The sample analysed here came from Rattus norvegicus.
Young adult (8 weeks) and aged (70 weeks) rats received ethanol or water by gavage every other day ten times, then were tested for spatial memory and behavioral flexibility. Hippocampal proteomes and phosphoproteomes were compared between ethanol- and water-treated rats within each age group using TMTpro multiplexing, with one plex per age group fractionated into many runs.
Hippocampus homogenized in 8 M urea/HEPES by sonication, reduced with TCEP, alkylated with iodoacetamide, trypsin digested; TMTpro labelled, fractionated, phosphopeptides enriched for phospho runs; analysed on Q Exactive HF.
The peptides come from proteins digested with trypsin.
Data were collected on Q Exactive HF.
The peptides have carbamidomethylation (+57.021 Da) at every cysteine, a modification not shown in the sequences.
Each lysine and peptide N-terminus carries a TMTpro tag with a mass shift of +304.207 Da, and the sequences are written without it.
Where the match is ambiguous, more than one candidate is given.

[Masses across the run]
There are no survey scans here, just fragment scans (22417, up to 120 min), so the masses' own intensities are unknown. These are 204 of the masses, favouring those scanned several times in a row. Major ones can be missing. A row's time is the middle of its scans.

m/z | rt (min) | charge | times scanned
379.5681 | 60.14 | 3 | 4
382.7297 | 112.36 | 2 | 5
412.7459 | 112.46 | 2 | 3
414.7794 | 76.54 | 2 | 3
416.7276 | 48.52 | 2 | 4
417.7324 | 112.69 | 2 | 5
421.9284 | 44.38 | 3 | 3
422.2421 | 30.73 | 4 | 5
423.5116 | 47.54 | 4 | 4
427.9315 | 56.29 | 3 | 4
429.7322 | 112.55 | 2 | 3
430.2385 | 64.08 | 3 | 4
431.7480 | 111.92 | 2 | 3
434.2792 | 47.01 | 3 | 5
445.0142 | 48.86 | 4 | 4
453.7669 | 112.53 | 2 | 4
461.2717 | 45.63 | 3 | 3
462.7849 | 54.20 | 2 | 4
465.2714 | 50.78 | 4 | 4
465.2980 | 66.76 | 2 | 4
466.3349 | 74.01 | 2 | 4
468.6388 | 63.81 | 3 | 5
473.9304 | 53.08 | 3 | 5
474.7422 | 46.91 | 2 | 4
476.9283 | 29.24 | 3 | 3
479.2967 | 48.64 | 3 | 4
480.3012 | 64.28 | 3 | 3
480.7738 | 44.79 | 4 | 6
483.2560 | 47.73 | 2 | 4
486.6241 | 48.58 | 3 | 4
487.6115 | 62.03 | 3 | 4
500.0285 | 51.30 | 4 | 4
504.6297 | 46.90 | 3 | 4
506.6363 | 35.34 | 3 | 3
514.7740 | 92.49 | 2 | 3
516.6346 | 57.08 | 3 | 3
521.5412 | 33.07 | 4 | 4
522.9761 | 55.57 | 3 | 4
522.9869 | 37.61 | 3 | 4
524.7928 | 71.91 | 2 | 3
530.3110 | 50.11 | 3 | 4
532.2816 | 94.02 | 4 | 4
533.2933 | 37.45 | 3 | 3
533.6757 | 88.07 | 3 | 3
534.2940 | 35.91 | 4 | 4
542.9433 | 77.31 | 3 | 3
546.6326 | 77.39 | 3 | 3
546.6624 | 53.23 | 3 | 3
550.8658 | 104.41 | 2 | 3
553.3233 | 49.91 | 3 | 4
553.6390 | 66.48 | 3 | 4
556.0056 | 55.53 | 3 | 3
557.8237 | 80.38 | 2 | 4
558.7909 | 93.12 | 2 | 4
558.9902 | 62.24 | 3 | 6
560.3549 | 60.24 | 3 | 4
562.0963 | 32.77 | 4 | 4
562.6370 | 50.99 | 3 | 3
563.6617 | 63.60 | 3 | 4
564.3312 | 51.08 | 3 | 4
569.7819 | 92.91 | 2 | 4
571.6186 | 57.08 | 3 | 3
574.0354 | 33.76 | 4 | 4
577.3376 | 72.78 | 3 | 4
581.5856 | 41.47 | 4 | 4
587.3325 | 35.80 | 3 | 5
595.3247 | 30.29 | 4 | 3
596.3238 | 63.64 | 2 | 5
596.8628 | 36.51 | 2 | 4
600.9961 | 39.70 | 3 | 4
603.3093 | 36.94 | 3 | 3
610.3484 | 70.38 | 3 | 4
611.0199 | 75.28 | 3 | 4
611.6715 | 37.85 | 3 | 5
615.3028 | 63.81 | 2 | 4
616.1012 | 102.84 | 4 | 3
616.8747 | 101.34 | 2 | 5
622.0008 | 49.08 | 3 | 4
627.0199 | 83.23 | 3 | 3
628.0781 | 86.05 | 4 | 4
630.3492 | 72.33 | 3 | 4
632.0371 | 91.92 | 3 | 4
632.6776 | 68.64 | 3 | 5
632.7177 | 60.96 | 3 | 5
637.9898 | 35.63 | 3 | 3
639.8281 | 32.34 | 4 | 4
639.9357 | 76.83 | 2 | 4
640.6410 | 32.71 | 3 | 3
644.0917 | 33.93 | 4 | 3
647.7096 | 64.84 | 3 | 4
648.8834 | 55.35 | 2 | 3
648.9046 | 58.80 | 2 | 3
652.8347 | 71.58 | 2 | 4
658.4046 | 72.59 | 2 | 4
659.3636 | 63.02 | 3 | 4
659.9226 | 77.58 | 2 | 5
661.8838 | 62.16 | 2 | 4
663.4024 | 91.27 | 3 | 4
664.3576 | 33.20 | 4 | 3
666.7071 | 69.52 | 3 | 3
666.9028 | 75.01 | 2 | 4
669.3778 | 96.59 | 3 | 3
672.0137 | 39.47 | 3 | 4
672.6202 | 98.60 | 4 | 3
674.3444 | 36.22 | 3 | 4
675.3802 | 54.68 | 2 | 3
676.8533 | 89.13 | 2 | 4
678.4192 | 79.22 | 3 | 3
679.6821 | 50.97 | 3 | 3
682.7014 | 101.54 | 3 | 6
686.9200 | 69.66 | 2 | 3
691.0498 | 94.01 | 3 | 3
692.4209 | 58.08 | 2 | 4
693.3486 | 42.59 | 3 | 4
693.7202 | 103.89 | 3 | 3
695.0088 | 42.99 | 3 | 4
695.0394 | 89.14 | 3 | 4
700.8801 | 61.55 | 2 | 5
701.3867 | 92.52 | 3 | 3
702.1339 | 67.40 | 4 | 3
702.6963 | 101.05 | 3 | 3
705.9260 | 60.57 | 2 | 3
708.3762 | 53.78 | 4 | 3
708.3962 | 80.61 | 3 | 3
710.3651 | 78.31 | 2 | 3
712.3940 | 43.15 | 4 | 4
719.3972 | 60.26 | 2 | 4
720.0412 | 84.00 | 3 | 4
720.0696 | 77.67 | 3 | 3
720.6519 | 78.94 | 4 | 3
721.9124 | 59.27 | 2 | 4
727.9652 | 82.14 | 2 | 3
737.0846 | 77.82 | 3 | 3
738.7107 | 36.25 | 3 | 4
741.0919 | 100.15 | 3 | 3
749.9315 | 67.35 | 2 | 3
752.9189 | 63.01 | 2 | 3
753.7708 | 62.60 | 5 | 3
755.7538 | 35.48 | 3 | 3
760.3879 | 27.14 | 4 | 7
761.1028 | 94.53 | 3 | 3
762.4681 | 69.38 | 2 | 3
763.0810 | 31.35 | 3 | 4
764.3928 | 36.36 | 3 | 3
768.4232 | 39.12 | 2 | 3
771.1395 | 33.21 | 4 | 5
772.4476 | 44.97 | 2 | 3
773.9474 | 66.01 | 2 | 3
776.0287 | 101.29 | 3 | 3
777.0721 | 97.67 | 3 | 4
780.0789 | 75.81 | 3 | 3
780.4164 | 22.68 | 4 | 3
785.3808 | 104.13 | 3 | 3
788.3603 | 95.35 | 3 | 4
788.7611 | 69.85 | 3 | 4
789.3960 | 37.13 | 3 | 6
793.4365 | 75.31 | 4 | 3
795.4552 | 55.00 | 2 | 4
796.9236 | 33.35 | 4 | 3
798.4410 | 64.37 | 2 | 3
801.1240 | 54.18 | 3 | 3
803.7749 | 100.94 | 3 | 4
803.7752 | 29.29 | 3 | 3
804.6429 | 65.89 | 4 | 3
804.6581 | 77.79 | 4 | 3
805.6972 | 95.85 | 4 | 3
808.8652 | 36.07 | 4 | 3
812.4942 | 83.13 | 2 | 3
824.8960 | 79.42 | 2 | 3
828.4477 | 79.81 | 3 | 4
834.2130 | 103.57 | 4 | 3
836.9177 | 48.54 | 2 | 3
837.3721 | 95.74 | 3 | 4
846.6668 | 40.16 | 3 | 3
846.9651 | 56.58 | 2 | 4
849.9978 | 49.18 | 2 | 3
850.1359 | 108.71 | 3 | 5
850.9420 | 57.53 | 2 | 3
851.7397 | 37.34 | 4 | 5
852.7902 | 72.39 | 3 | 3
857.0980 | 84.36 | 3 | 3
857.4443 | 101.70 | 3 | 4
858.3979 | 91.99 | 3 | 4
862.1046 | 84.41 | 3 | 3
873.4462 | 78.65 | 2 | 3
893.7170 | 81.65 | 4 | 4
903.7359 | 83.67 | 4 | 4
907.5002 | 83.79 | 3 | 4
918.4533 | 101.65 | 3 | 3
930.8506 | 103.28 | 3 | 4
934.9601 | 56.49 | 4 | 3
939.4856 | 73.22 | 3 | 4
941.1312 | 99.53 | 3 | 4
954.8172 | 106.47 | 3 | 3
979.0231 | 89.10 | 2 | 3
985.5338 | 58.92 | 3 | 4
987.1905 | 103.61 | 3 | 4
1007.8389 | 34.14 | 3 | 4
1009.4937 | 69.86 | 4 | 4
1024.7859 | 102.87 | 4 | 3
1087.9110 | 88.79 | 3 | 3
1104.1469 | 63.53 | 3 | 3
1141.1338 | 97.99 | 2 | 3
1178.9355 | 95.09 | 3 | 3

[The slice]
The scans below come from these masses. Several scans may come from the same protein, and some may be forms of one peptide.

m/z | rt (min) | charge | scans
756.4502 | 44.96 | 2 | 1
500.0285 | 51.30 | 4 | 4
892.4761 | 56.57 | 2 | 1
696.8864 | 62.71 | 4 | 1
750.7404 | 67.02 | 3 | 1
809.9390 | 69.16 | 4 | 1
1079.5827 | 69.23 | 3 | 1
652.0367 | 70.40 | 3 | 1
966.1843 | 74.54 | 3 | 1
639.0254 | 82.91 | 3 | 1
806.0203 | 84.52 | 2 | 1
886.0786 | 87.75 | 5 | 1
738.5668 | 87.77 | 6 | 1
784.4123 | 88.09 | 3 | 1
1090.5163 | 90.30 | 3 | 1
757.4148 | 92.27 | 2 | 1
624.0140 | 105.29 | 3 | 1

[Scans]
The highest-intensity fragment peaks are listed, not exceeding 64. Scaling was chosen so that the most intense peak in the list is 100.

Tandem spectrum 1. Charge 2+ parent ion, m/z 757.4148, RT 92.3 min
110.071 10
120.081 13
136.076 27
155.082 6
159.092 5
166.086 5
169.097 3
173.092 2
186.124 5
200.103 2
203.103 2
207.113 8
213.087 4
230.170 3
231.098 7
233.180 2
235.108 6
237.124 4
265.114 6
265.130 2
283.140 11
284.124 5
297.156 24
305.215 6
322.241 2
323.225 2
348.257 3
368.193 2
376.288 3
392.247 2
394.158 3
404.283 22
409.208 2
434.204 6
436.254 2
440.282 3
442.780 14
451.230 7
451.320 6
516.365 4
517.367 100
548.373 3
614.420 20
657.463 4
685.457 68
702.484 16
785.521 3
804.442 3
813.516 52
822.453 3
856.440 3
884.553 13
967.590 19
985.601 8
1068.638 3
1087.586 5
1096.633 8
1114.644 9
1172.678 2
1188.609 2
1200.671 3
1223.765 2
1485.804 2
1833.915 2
Putative IDs:
#1 VLPAQATEYAF | very high, 99%
Source protein: Staphylococcal nuclease domain-containing protein 1 (Snd1, Q66X93)
Peak labels:
m/z 166.086: y1
m/z 237.124: y2
m/z 404.283: b1
m/z 517.367: b2
m/z 614.420: b3
m/z 685.457: b4
m/z 813.516: b5
m/z 884.553: b6
m/z 985.601: b7
m/z 1114.644: b8
m/z 967.590: b7-H2O
m/z 1096.633: b8-H2O
m/z 376.288: a1
m/z 657.463: a4
m/z 785.521: a5
m/z 155.082: int(AT-H2O)
m/z 169.097: int(PA)
m/z 173.092: int(AT)
m/z 200.103: int(AQ)
m/z 203.103: int(TE-CO)
m/z 207.113: int(YA-CO)
m/z 213.087: int(TE-H2O)
m/z 231.098: int(TE)
m/z 235.108: int(YA)
m/z 297.156: int(PAQ)
m/z 368.193: int(PAQA)
m/z 394.158: int(TEY)
m/z 120.081: imm F
m/z 136.076: imm Y
m/z 305.215: tag ion

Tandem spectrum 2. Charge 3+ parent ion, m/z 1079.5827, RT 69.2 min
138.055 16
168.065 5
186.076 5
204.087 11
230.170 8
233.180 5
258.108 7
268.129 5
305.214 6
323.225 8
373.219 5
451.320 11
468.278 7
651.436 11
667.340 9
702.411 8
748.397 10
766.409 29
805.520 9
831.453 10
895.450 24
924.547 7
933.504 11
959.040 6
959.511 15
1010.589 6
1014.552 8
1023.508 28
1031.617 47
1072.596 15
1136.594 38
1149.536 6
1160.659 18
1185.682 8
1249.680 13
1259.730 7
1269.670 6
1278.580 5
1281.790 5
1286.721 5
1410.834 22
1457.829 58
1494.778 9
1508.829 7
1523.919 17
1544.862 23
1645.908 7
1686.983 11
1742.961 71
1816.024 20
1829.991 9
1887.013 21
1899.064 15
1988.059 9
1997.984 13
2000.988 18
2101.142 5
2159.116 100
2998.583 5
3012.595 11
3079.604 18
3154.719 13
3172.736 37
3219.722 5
Putative IDs:
#1 NM(ox)TVEQLLTGSPTSPTVEPEKPTR | very high, 99%
Source protein: (E3-independent) E2 ubiquitin-conjugating enzyme (Ube2o, A0A8I6A0W6)
Peak labels:
m/z 373.219: y3
m/z 805.520: y4
m/z 1031.617: y6
m/z 1160.659: y7
m/z 1259.730: y8
m/z 1457.829: y10
m/z 1544.862: y11
m/z 1645.908: y12
m/z 1742.961: y13
m/z 1829.991: y14
m/z 1887.013: y15
m/z 1988.059: y16
m/z 2101.142: y17
m/z 667.340: b3
m/z 766.409: b4
m/z 895.450: b5
m/z 1023.508: b6
m/z 1136.594: b7
m/z 1249.680: b8
m/z 1494.778: b11
m/z 702.411: b4-CH4SO
m/z 748.397: b4-H2O
m/z 831.453: b5-CH4SO
m/z 959.511: b6-CH4SO
m/z 1072.596: b7-CH4SO
m/z 1185.682: b8-CH4SO
m/z 1286.721: b9-CH4SO
m/z 258.108: int(EQ)
m/z 305.214: tag ion

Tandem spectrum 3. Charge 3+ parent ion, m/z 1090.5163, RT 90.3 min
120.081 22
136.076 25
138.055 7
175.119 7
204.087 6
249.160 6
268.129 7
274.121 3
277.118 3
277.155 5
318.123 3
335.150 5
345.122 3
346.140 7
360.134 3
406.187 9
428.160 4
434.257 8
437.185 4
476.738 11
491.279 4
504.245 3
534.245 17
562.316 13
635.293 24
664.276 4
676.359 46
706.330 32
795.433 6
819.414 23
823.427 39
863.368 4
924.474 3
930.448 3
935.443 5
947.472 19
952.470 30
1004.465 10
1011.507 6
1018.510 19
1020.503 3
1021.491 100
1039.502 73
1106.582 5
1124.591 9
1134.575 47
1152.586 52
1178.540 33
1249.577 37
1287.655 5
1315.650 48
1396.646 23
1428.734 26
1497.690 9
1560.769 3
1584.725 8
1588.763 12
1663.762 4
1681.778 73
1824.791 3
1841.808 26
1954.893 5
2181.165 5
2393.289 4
Putative IDs:
#1 EGANFESIYICPSTFACAQLATGAACR | very high, 99%
Source protein: Protein deacetylase HDAC6 (Hdac6, A0A8I6GM68)
Peak labels:
m/z 175.119: y1
m/z 335.150: y2
m/z 406.187: y3
m/z 534.245: y5
m/z 635.293: y6
m/z 706.330: y7
m/z 819.414: y8
m/z 947.472: y9
m/z 1018.510: y10
m/z 1178.540: y11
m/z 1249.577: y12
m/z 1396.646: y13
m/z 1497.690: y14
m/z 1584.725: y15
m/z 1681.778: y16
m/z 1841.808: y17
m/z 1954.893: y18
m/z 434.257: b1
m/z 491.279: b2
m/z 562.316: b3
m/z 676.359: b4
m/z 823.427: b5
m/z 952.470: b6
m/z 1039.502: b7
m/z 1152.586: b8
m/z 1315.650: b9
m/z 1428.734: b10
m/z 1588.763: b11
m/z 318.123: y2-NH3
m/z 930.448: y9-NH3
m/z 1663.762: y16-H2O
m/z 1824.791: y17-NH3
m/z 935.443: b6-NH3
m/z 1021.491: b7-H2O
m/z 1134.575: b8-H2O
m/z 795.433: a5
m/z 924.474: a6
m/z 1011.507: a7
m/z 1124.591: a8
m/z 1287.655: a9
m/z 1560.769: a11
m/z 249.160: int(IY-CO)
m/z 274.121: int(IC)
m/z 277.118: int(FE)
m/z 277.155: int(IY)
m/z 345.122: int(CPS)
m/z 360.134: int(CAQ)
m/z 437.185: int(YIC)
m/z 504.245: int(PSTFA)
m/z 664.276: int(PSTFAC)
m/z 120.081: imm F
m/z 136.076: imm Y

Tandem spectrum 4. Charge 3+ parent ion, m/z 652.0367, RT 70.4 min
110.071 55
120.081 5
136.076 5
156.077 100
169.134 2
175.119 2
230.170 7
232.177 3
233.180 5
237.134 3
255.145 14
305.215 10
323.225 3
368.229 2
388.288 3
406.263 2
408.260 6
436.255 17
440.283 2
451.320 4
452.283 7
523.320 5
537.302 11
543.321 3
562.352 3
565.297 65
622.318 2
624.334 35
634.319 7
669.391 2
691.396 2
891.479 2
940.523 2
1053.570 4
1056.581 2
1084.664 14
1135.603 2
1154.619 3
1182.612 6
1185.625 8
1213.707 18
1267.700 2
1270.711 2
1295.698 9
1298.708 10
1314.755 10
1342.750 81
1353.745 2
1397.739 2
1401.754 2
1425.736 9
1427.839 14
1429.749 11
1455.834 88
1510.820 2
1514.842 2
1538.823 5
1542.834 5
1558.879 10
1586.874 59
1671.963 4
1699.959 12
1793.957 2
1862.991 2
Putative IDs:
#1 FAEKEELMLVH | very high, 99%
Source protein: Protein deacetylase HDAC6 (Hdac6, A0A8I6GM68)
Peak labels:
m/z 156.077: y1
m/z 255.145: y2
m/z 368.229: y3
m/z 452.283: b1
m/z 523.320: b2
m/z 1084.664: b4
m/z 1213.707: b5
m/z 1342.750: b6
m/z 1455.834: b7
m/z 1586.874: b8
m/z 1699.959: b9
m/z 237.134: y2-H2O
m/z 1314.755: a6
m/z 1427.839: a7
m/z 1558.879: a8
m/z 1671.963: a9
m/z 562.352: int(EK)
m/z 691.396: int(EKE)
m/z 110.071: imm H
m/z 120.081: imm F
m/z 305.215: tag ion

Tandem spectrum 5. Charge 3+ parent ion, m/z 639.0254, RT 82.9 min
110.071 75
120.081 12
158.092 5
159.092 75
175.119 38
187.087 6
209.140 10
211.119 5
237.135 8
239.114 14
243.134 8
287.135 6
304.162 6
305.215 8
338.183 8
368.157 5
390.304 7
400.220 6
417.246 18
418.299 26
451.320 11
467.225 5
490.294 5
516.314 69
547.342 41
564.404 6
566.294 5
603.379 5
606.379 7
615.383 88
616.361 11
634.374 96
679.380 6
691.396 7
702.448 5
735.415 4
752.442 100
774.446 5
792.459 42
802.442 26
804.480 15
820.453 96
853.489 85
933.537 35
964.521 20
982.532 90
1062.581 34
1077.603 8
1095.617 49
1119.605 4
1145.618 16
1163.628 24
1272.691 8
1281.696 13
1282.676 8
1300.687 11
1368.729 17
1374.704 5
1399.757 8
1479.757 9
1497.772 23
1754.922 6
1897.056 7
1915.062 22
Putative IDs:
#1 IESWLETHVVLER | very high, 99%
Source protein: (E3-independent) E2 ubiquitin-conjugating enzyme (Ube2o, A0A8I6A0W6)
Peak labels:
m/z 175.119: y1
m/z 304.162: y2
m/z 417.246: y3
m/z 516.314: y4
m/z 615.383: y5
m/z 752.442: y6
m/z 853.489: y7
m/z 982.532: y8
m/z 1095.617: y9
m/z 1281.696: y10
m/z 1368.729: y11
m/z 1497.772: y12
m/z 418.299: b1
m/z 547.342: b2
m/z 634.374: b3
m/z 820.453: b4
m/z 933.537: b5
m/z 1062.581: b6
m/z 1163.628: b7
m/z 1300.687: b8
m/z 1399.757: b9
m/z 158.092: y1-NH3
m/z 287.135: y2-NH3
m/z 400.220: y3-NH3
m/z 735.415: y6-NH3
m/z 964.521: y8-H2O
m/z 1077.603: y9-H2O
m/z 1479.757: y12-H2O
m/z 616.361: b3-H2O
m/z 802.442: b4-H2O
m/z 1145.618: b7-H2O
m/z 1282.676: b8-H2O
m/z 390.304: a1
m/z 606.379: a3
m/z 792.459: a4
m/z 1272.691: a8
m/z 1915.062: precursor
m/z 209.140: int(HV-CO)
m/z 211.119: int(TH-CO)
m/z 237.135: int(HV)
m/z 239.114: int(TH)
m/z 243.134: int(LE)
m/z 338.183: int(THV)
m/z 368.157: int(ETH)
m/z 467.225: int(ETHV)
m/z 110.071: imm H
m/z 159.092: imm W
m/z 305.215: tag ion

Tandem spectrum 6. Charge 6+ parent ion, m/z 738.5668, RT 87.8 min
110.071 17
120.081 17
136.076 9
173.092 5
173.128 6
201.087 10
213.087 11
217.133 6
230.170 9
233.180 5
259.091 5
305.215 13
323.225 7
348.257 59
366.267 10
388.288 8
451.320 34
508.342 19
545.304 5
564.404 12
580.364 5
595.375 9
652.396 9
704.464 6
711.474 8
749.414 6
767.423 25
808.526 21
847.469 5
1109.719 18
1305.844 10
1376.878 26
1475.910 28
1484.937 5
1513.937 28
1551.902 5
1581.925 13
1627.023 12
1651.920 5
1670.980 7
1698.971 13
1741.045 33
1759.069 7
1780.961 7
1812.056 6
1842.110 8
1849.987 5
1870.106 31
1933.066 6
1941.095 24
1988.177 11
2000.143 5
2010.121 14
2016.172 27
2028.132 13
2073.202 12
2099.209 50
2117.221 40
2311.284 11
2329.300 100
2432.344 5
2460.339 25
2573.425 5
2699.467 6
Putative IDs:
#1 TIGTKPVAHIDQFTPDMLGSAELAEEVSLN(deam)GSGK | high, 90%
Source protein: T-complex protein 1 subunit delta (Cct4, Q7TPB1)
Peak labels:
m/z 451.320: y1
m/z 508.342: y2
m/z 595.375: y3
m/z 652.396: y4
m/z 767.423: y5
m/z 1109.719: b5
m/z 1305.844: b7
m/z 1376.878: b8
m/z 1513.937: b9
m/z 1627.023: b10
m/z 1870.106: b12
m/z 749.414: y5-H2O
m/z 2000.143: b13-NH3
m/z 1842.110: a12
m/z 704.464: int(IGTK)
m/z 110.071: imm H
m/z 120.081: imm F
m/z 305.215: tag ion

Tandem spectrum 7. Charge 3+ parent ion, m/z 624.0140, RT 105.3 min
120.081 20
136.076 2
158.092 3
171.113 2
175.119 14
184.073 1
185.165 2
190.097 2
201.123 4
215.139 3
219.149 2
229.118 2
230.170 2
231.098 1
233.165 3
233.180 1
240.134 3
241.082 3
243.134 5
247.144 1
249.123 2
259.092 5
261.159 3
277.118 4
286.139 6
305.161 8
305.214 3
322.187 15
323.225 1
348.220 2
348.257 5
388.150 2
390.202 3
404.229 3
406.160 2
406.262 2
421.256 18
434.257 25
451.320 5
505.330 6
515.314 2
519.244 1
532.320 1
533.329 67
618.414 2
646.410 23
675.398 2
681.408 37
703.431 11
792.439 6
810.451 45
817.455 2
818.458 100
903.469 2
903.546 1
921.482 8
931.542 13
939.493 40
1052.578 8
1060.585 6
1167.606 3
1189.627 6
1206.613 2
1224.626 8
Putative IDs:
#1 EVLGDLEEFLVFR | very high, 99%
Source protein: Phospholipid-transporting ATPase ABCA3 (Abca3, A0A0G2K1Q8)
Peak labels:
m/z 175.119: y1
m/z 322.187: y2
m/z 421.256: y3
m/z 681.408: y5
m/z 810.451: y6
m/z 939.493: y7
m/z 1052.578: y8
m/z 1167.606: y9
m/z 1224.626: y10
m/z 434.257: b1
m/z 533.329: b2
m/z 646.410: b3
m/z 703.431: b4
m/z 818.458: b5
m/z 931.542: b6
m/z 1060.585: b7
m/z 1189.627: b8
m/z 158.092: y1-NH3
m/z 305.161: y2-NH3
m/z 404.229: y3-NH3
m/z 792.439: y6-H2O
m/z 921.482: y7-H2O
m/z 1206.613: y10-H2O
m/z 515.314: b2-H2O
m/z 406.262: a1
m/z 505.330: a2
m/z 618.414: a3
m/z 903.546: a6
m/z 171.113: int(LG)
m/z 201.123: int(DL-CO)
m/z 215.139: int(LE-CO)
m/z 219.149: int(VF-CO)
m/z 229.118: int(DL)
m/z 231.098: int(EE-CO)
m/z 233.165: int(FL-CO)
m/z 241.082: int(EE-H2O)
m/z 243.134: int(LE)
m/z 247.144: int(VF)
m/z 249.123: int(EF-CO)
m/z 259.092: int(EE)
m/z 261.159: int(FL)
m/z 277.118: int(EF)
m/z 286.139: int(LGD)
m/z 388.150: int(EEF-H2O)
m/z 390.202: int(EFL)
m/z 406.160: int(EEF)
m/z 519.244: int(LEEF)
m/z 120.081: imm F
m/z 305.214: tag ion

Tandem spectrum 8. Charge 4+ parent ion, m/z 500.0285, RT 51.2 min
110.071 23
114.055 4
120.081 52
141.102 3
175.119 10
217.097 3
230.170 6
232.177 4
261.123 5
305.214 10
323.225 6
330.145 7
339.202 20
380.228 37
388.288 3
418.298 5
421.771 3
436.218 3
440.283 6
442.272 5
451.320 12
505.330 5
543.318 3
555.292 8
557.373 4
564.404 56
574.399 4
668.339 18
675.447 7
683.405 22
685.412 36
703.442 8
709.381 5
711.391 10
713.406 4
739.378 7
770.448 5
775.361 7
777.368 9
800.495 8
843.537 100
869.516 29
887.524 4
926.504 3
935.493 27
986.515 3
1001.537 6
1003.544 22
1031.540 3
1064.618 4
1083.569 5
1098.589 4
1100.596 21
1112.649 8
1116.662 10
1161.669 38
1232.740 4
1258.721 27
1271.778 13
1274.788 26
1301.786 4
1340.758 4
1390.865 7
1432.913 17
Putative IDs: no confident match

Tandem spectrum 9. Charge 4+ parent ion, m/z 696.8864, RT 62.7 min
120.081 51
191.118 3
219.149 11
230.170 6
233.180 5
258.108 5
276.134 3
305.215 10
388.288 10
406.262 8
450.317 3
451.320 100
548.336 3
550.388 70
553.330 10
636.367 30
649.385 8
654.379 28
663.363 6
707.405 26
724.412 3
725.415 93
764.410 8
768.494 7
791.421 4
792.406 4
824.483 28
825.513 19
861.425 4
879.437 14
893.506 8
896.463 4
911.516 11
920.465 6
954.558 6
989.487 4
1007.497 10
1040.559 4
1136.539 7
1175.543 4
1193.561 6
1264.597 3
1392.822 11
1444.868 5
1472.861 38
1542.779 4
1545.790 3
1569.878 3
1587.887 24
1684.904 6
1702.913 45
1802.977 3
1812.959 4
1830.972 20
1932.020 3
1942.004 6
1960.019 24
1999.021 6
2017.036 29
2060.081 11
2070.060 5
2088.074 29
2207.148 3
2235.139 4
Putative IDs:
#1 TFTAVSEKDDQEGAFVK | very high, 99%
Source protein: Bleomycin hydrolase (Blmh, P70645)
Peak labels:
m/z 451.320: y1
m/z 550.388: y2
m/z 768.494: y4
m/z 825.513: y5
m/z 954.558: y6
m/z 406.262: b1
m/z 553.330: b2
m/z 654.379: b3
m/z 725.415: b4
m/z 824.483: b5
m/z 911.516: b6
m/z 1040.559: b7
m/z 1472.861: b8
m/z 1587.887: b9
m/z 1702.913: b10
m/z 1830.972: b11
m/z 1960.019: b12
m/z 2017.036: b13
m/z 2088.074: b14
m/z 2235.139: b15
m/z 636.367: b3-H2O
m/z 707.405: b4-H2O
m/z 893.506: b6-H2O
m/z 1569.878: b9-H2O
m/z 1684.904: b10-H2O
m/z 1812.959: b11-H2O
m/z 1942.004: b12-H2O
m/z 1999.021: b13-H2O
m/z 2070.060: b14-H2O
m/z 1444.868: a8
m/z 1802.977: a11
m/z 1932.020: a12
m/z 2060.081: a14
m/z 2207.148: a15
m/z 258.108: int(QE)
m/z 276.134: int(GAF)
m/z 548.336: int(KD)
m/z 649.385: int(SEK)
m/z 663.363: int(KDD)
m/z 764.410: int(SEKD)
m/z 791.421: int(KDDQ)
m/z 792.406: int(EKDD)
m/z 120.081: imm F
m/z 305.215: tag ion

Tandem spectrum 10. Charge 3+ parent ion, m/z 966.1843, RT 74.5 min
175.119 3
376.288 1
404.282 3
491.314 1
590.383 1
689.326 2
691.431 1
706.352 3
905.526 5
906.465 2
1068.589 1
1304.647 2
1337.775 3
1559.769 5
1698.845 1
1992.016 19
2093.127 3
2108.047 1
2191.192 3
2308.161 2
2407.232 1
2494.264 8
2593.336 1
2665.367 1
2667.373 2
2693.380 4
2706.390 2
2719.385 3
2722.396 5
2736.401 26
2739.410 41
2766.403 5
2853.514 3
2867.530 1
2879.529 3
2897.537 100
Putative IDs:
#1 VSVTVDYIRPASPATETVPAFSER | very high, 99%
Source protein: Staphylococcal nuclease domain-containing protein 1 (Snd1, Q66X93)
Peak labels:
m/z 175.119: y1
m/z 706.352: y6
m/z 906.465: y8
m/z 1304.647: y12
m/z 1559.769: y15
m/z 1992.016: y18
m/z 404.282: b1
m/z 491.314: b2
m/z 590.383: b3
m/z 691.431: b4
m/z 905.526: b6
m/z 1068.589: b7
m/z 1337.775: b9
m/z 2191.192: b18
m/z 689.326: y6-NH3
m/z 1698.845: y16-NH3
m/z 376.288: a1

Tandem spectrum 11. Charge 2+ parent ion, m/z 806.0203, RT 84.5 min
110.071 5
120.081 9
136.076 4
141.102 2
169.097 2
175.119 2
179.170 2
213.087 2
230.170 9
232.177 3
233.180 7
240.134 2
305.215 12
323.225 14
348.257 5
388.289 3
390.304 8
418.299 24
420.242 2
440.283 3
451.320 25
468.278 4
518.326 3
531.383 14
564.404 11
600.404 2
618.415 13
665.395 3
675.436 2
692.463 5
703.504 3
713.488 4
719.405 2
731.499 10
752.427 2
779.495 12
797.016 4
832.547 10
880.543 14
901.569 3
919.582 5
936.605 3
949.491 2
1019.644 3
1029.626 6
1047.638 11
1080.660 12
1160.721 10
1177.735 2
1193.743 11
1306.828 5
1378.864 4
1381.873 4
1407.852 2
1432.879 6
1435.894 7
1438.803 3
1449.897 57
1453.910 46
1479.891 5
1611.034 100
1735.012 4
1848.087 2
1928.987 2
Putative IDs:
#1 LLSLTSQLK | very high, 99%
Source protein: Solute carrier family 12 member 5 (Slc12a5, Q63633)
Peak labels:
m/z 451.320: y1
m/z 564.404: y2
m/z 692.463: y3
m/z 779.495: y4
m/z 880.543: y5
m/z 1080.660: y7
m/z 1193.743: y8
m/z 418.299: b1
m/z 531.383: b2
m/z 618.415: b3
m/z 731.499: b4
m/z 832.547: b5
m/z 919.582: b6
m/z 1047.638: b7
m/z 1160.721: b8
m/z 675.436: y3-NH3
m/z 600.404: b3-H2O
m/z 713.488: b4-H2O
m/z 901.569: b6-H2O
m/z 1029.626: b7-H2O
m/z 390.304: a1
m/z 703.504: a4
m/z 1019.644: a7
m/z 797.016: precursor-H2O 2+
m/z 1611.034: precursor
m/z 305.215: tag ion

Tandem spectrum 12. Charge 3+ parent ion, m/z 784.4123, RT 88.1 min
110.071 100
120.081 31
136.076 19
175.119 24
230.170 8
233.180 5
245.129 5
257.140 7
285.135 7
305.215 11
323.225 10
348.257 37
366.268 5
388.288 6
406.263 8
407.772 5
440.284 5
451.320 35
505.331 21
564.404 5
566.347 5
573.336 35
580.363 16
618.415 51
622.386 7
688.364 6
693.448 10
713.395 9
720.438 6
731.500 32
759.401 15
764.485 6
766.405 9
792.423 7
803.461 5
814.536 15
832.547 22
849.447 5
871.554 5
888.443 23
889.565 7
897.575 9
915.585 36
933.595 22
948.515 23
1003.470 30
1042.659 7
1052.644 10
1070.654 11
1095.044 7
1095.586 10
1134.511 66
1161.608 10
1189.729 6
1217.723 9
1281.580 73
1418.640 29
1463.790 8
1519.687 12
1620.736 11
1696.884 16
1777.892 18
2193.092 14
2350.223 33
Putative IDs:
#1 TVLLTTHFMDEADLLGDR | very high, 99%
Source protein: Phospholipid-transporting ATPase ABCA3 (Abca3, A0A0G2K1Q8) (or a close relative)
Peak labels:
m/z 175.119: y1
m/z 573.336: y5
m/z 688.364: y6
m/z 759.401: y7
m/z 888.443: y8
m/z 1003.470: y9
m/z 1134.511: y10
m/z 1281.580: y11
m/z 1418.640: y12
m/z 1519.687: y13
m/z 1620.736: y14
m/z 406.263: b1
m/z 505.331: b2
m/z 618.415: b3
m/z 731.500: b4
m/z 832.547: b5
m/z 933.595: b6
m/z 1070.654: b7
m/z 1217.723: b8
m/z 1463.790: b10
m/z 814.536: b5-H2O
m/z 915.585: b6-H2O
m/z 1052.644: b7-H2O
m/z 1042.659: a7
m/z 1189.729: a8
m/z 257.140: int(HF-CO)
m/z 285.135: int(HF)
m/z 110.071: imm H
m/z 120.081: imm F
m/z 305.215: tag ion

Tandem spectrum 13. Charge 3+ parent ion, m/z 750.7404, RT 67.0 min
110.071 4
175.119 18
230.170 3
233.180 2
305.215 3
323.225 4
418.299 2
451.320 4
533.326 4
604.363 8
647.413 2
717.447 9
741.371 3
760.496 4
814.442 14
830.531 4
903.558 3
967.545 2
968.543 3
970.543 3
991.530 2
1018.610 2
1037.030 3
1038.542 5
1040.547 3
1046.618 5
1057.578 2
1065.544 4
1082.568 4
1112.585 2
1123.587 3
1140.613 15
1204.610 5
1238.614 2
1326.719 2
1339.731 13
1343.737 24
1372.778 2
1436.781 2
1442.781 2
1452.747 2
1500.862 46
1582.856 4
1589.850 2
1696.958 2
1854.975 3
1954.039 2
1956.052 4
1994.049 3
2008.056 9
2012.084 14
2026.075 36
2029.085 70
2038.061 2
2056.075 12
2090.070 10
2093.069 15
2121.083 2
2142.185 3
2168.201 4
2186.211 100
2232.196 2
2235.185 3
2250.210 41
Putative IDs:
#1 GLEILTDM(ox)SRPVQLSDR | high, 90%
Source protein: T-complex protein 1 subunit delta (Cct4, Q7TPB1)
Peak labels:
m/z 175.119: y1
m/z 814.442: y7
m/z 970.543: y8
m/z 1057.578: y9
m/z 1204.610: y10
m/z 604.363: b3
m/z 717.447: b4
m/z 830.531: b5
m/z 1436.781: b10
m/z 1040.547: y9-NH3
m/z 1140.613: y10-CH4SO
m/z 1582.856: y14-CH4SO
m/z 1372.778: b10-CH4SO
m/z 1696.958: b13-CH4SO
m/z 2250.210: precursor
m/z 305.215: tag ion

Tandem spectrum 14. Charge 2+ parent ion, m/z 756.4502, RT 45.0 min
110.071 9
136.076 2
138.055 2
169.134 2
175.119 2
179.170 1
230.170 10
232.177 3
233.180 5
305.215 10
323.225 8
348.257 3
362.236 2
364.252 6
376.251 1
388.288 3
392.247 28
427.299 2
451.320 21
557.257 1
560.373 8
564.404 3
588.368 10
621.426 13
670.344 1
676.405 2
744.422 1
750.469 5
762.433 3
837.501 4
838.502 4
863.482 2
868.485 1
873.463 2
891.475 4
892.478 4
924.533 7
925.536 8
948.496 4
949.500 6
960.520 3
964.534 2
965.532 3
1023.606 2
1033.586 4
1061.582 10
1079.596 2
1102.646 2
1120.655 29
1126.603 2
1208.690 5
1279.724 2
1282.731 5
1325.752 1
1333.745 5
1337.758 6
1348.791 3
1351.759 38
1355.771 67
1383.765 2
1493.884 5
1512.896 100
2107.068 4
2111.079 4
Putative IDs:
#1 SPVSSEGIK | very high, 99%
Source protein: Solute carrier family 12 member 5 (Slc12a5, Q63633)
Peak labels:
m/z 451.320: y1
m/z 564.404: y2
m/z 621.426: y3
m/z 750.469: y4
m/z 837.501: y5
m/z 924.533: y6
m/z 1023.606: y7
m/z 1120.655: y8
m/z 392.247: b1
m/z 588.368: b3
m/z 762.433: b5
m/z 891.475: b6
m/z 948.496: b7
m/z 1061.582: b8
m/z 1102.646: y8-H2O
m/z 744.422: b5-H2O
m/z 873.463: b6-H2O
m/z 364.252: a1
m/z 560.373: a3
m/z 863.482: a6
m/z 1033.586: a8
m/z 557.257: int(PVSSEG)
m/z 305.215: tag ion
m/z 838.502: y5 isotope
m/z 892.478: b6 isotope
m/z 925.536: y6 isotope

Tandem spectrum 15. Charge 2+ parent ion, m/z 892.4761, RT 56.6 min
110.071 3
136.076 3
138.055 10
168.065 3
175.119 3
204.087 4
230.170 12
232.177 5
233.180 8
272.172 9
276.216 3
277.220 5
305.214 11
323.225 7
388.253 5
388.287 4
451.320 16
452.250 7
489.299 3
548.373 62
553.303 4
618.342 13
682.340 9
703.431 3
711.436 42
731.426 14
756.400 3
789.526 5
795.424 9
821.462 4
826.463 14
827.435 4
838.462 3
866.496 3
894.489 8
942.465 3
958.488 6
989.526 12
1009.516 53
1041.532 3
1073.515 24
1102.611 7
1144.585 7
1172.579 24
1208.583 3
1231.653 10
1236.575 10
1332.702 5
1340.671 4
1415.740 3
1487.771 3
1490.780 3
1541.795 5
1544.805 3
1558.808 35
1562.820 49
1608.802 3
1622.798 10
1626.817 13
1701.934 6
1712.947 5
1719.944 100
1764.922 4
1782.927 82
Putative IDs:
#1 M(ox)TELYDYPK | very high, 99%
Source protein: Prolyl endopeptidase (Prep, O70196)
Peak labels:
m/z 451.320: y1
m/z 548.373: y2
m/z 711.436: y3
m/z 826.463: y4
m/z 989.526: y5
m/z 1102.611: y6
m/z 1231.653: y7
m/z 1332.702: y8
m/z 452.250: b1
m/z 553.303: b2
m/z 682.340: b3
m/z 795.424: b4
m/z 958.488: b5
m/z 1073.515: b6
m/z 1236.575: b7
m/z 489.299: b2-CH4SO
m/z 618.342: b3-CH4SO
m/z 731.426: b4-CH4SO
m/z 894.489: b5-CH4SO
m/z 1009.516: b6-CH4SO
m/z 1172.579: b7-CH4SO
m/z 1208.583: a7
m/z 136.076: imm Y
m/z 305.214: tag ion

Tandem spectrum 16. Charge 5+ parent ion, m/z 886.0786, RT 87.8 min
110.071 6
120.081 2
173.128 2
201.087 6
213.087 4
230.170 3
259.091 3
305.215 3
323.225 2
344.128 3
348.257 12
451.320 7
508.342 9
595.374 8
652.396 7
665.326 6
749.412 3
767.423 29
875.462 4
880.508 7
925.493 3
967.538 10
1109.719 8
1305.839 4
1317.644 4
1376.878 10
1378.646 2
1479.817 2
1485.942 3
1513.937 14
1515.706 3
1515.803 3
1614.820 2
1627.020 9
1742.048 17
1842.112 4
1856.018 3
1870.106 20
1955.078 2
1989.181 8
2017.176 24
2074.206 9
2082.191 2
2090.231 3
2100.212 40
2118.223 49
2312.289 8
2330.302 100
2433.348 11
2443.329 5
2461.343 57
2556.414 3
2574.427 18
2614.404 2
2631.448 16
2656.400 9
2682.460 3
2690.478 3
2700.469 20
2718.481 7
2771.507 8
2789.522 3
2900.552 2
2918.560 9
Same neutral mass as scan 6, in a different charge state and at about the same time. The peaks in common include that scan's b9, b10, b12, y1, y2, y3, y4 and y5.
Putative IDs:
#1 TIGTKPVAHIDQFTPDMLGSAELAEEVSLN(deam)GSGK | very high, 99%
Source protein: T-complex protein 1 subunit delta (Cct4, Q7TPB1)
Peak labels:
m/z 451.320: y1
m/z 508.342: y2
m/z 595.374: y3
m/z 652.396: y4
m/z 767.423: y5
m/z 880.508: y6
m/z 967.538: y7
m/z 1109.719: b5
m/z 1305.839: b7
m/z 1376.878: b8
m/z 1513.937: b9
m/z 1627.020: b10
m/z 1742.048: b11
m/z 1870.106: b12
m/z 2017.176: b13
m/z 2118.223: b14
m/z 2330.302: b16
m/z 2461.343: b17
m/z 2574.427: b18
m/z 2631.448: b19
m/z 2718.481: b20
m/z 2789.522: b21
m/z 2918.560: b22
m/z 749.412: y5-H2O
m/z 2100.212: b14-H2O
m/z 2312.289: b16-H2O
m/z 2443.329: b17-H2O
m/z 2556.414: b18-H2O
m/z 2614.404: b19-NH3
m/z 2700.469: b20-H2O
m/z 2771.507: b21-H2O
m/z 2900.552: b22-H2O
m/z 1485.942: a9
m/z 1842.112: a12
m/z 1989.181: a13
m/z 2090.231: a14
m/z 2433.348: a17
m/z 2690.478: a20
m/z 201.087: int(AE)
m/z 213.087: int(PD)
m/z 259.091: int(EE)
m/z 344.128: int(PDM)
m/z 110.071: imm H
m/z 120.081: imm F
m/z 305.215: tag ion

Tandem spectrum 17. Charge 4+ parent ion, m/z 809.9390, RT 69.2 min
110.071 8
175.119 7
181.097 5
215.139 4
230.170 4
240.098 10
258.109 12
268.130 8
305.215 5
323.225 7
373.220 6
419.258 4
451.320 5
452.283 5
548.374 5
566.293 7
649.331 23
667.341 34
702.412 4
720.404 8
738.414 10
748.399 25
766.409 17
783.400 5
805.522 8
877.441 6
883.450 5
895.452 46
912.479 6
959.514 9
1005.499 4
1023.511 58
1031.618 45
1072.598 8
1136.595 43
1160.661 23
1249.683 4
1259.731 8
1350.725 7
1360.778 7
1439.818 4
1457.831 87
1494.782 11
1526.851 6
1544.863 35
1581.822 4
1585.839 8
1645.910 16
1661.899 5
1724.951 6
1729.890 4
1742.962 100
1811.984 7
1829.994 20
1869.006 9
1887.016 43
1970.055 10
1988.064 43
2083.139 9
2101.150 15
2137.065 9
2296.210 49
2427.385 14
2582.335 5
Same neutral mass as scan 2, at another charge and at about the same time. The peaks in common include scan 2's y10, y11, y12, y13, y14, y15, y16 and y17.
Putative IDs:
#1 NM(ox)TVEQLLTGSPTSPTVEPEKPTR | very high, 99%
Source protein: (E3-independent) E2 ubiquitin-conjugating enzyme (Ube2o, A0A8I6A0W6)
Peak labels:
m/z 175.119: y1
m/z 373.220: y3
m/z 805.522: y4
m/z 1031.618: y6
m/z 1160.661: y7
m/z 1259.731: y8
m/z 1360.778: y9
m/z 1457.831: y10
m/z 1544.863: y11
m/z 1645.910: y12
m/z 1742.962: y13
m/z 1829.994: y14
m/z 1887.016: y15
m/z 1988.064: y16
m/z 2101.150: y17
m/z 419.258: b1
m/z 566.293: b2
m/z 667.341: b3
m/z 766.409: b4
m/z 895.452: b5
m/z 1023.511: b6
m/z 1136.595: b7
m/z 1249.683: b8
m/z 1350.725: b9
m/z 1494.782: b11
m/z 1439.818: y10-H2O
m/z 1526.851: y11-H2O
m/z 1724.951: y13-H2O
m/z 1811.984: y14-H2O
m/z 1869.006: y15-H2O
m/z 1970.055: y16-H2O
m/z 2083.139: y17-H2O
m/z 649.331: b3-H2O
m/z 702.412: b4-CH4SO
m/z 748.399: b4-H2O
m/z 877.441: b5-H2O
m/z 959.514: b6-CH4SO
m/z 1005.499: b6-H2O
m/z 1072.598: b7-CH4SO
m/z 738.414: a4
m/z 215.139: int(LT)
m/z 240.098: int(EQ-H2O)
m/z 258.109: int(EQ)
m/z 305.215: tag ion

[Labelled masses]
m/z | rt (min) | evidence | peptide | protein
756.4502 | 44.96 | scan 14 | SPVSSEGIK | Slc12a5
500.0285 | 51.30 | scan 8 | unknown | -
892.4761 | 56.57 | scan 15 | M(ox)TELYDYPK | Prep
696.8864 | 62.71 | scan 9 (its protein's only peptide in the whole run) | TFTAVSEKDDQEGAFVK | Blmh (rests on one peptide)
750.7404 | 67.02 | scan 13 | GLEILTDM(ox)SRPVQLSDR | Cct4
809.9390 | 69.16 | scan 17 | NM(ox)TVEQLLTGSPTSPTVEPEKPTR | Ube2o
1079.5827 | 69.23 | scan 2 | NM(ox)TVEQLLTGSPTSPTVEPEKPTR | Ube2o
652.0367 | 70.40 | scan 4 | FAEKEELMLVH | Hdac6
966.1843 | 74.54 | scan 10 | VSVTVDYIRPASPATETVPAFSER | Snd1
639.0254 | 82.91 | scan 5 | IESWLETHVVLER | Ube2o
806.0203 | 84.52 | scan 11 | LLSLTSQLK | Slc12a5
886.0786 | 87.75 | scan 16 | TIGTKPVAHIDQFTPDMLGSAELAEEVSLN(deam)GSGK | Cct4
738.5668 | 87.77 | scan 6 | TIGTKPVAHIDQFTPDMLGSAELAEEVSLN(deam)GSGK | Cct4
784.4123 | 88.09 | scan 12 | TVLLTTHFMDEADLLGDR | Abca3 (or a close relative)
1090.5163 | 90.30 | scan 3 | EGANFESIYICPSTFACAQLATGAACR | Hdac6
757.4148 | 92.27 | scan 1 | VLPAQATEYAF | Snd1
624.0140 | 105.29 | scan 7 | EVLGDLEEFLVFR | Abca3

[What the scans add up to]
- Scans 1 and 10: 2 peptides of Staphylococcal nuclease domain-containing protein 1 (Snd1, Q66X93). These scans cover residues 414-437 and 787-797 of its 909 residues.
- Scans 2, 5 and 17: 2 peptides of (E3-independent) E2 ubiquitin-conjugating enzyme (Ube2o, A0A8I6A0W6). These scans cover residues 826-849 and 1142-1154 of its 1291 residues.
- Scans 3 and 4: 2 peptides of Protein deacetylase HDAC6 (Hdac6, A0A8I6GM68). These scans cover residues 134-144 and 592-618 of its 1183 residues.
- Scans 6, 13 and 16: 2 peptides of T-complex protein 1 subunit delta (Cct4, Q7TPB1). These scans cover residues 144-160 and 339-372 of its 539 residues.
- Scans 7 and 12: 2 peptides of Phospholipid-transporting ATPase ABCA3 (Abca3, A0A0G2K1Q8). These scans cover residues 715-732 and 999-1011 of its 1704 residues. 1 of the peptides could also come from a close relative.
- Scans 11 and 14: 2 peptides of Solute carrier family 12 member 5 (Slc12a5, Q63633). These scans cover residues 714-722 and 1045-1053 of its 1139 residues.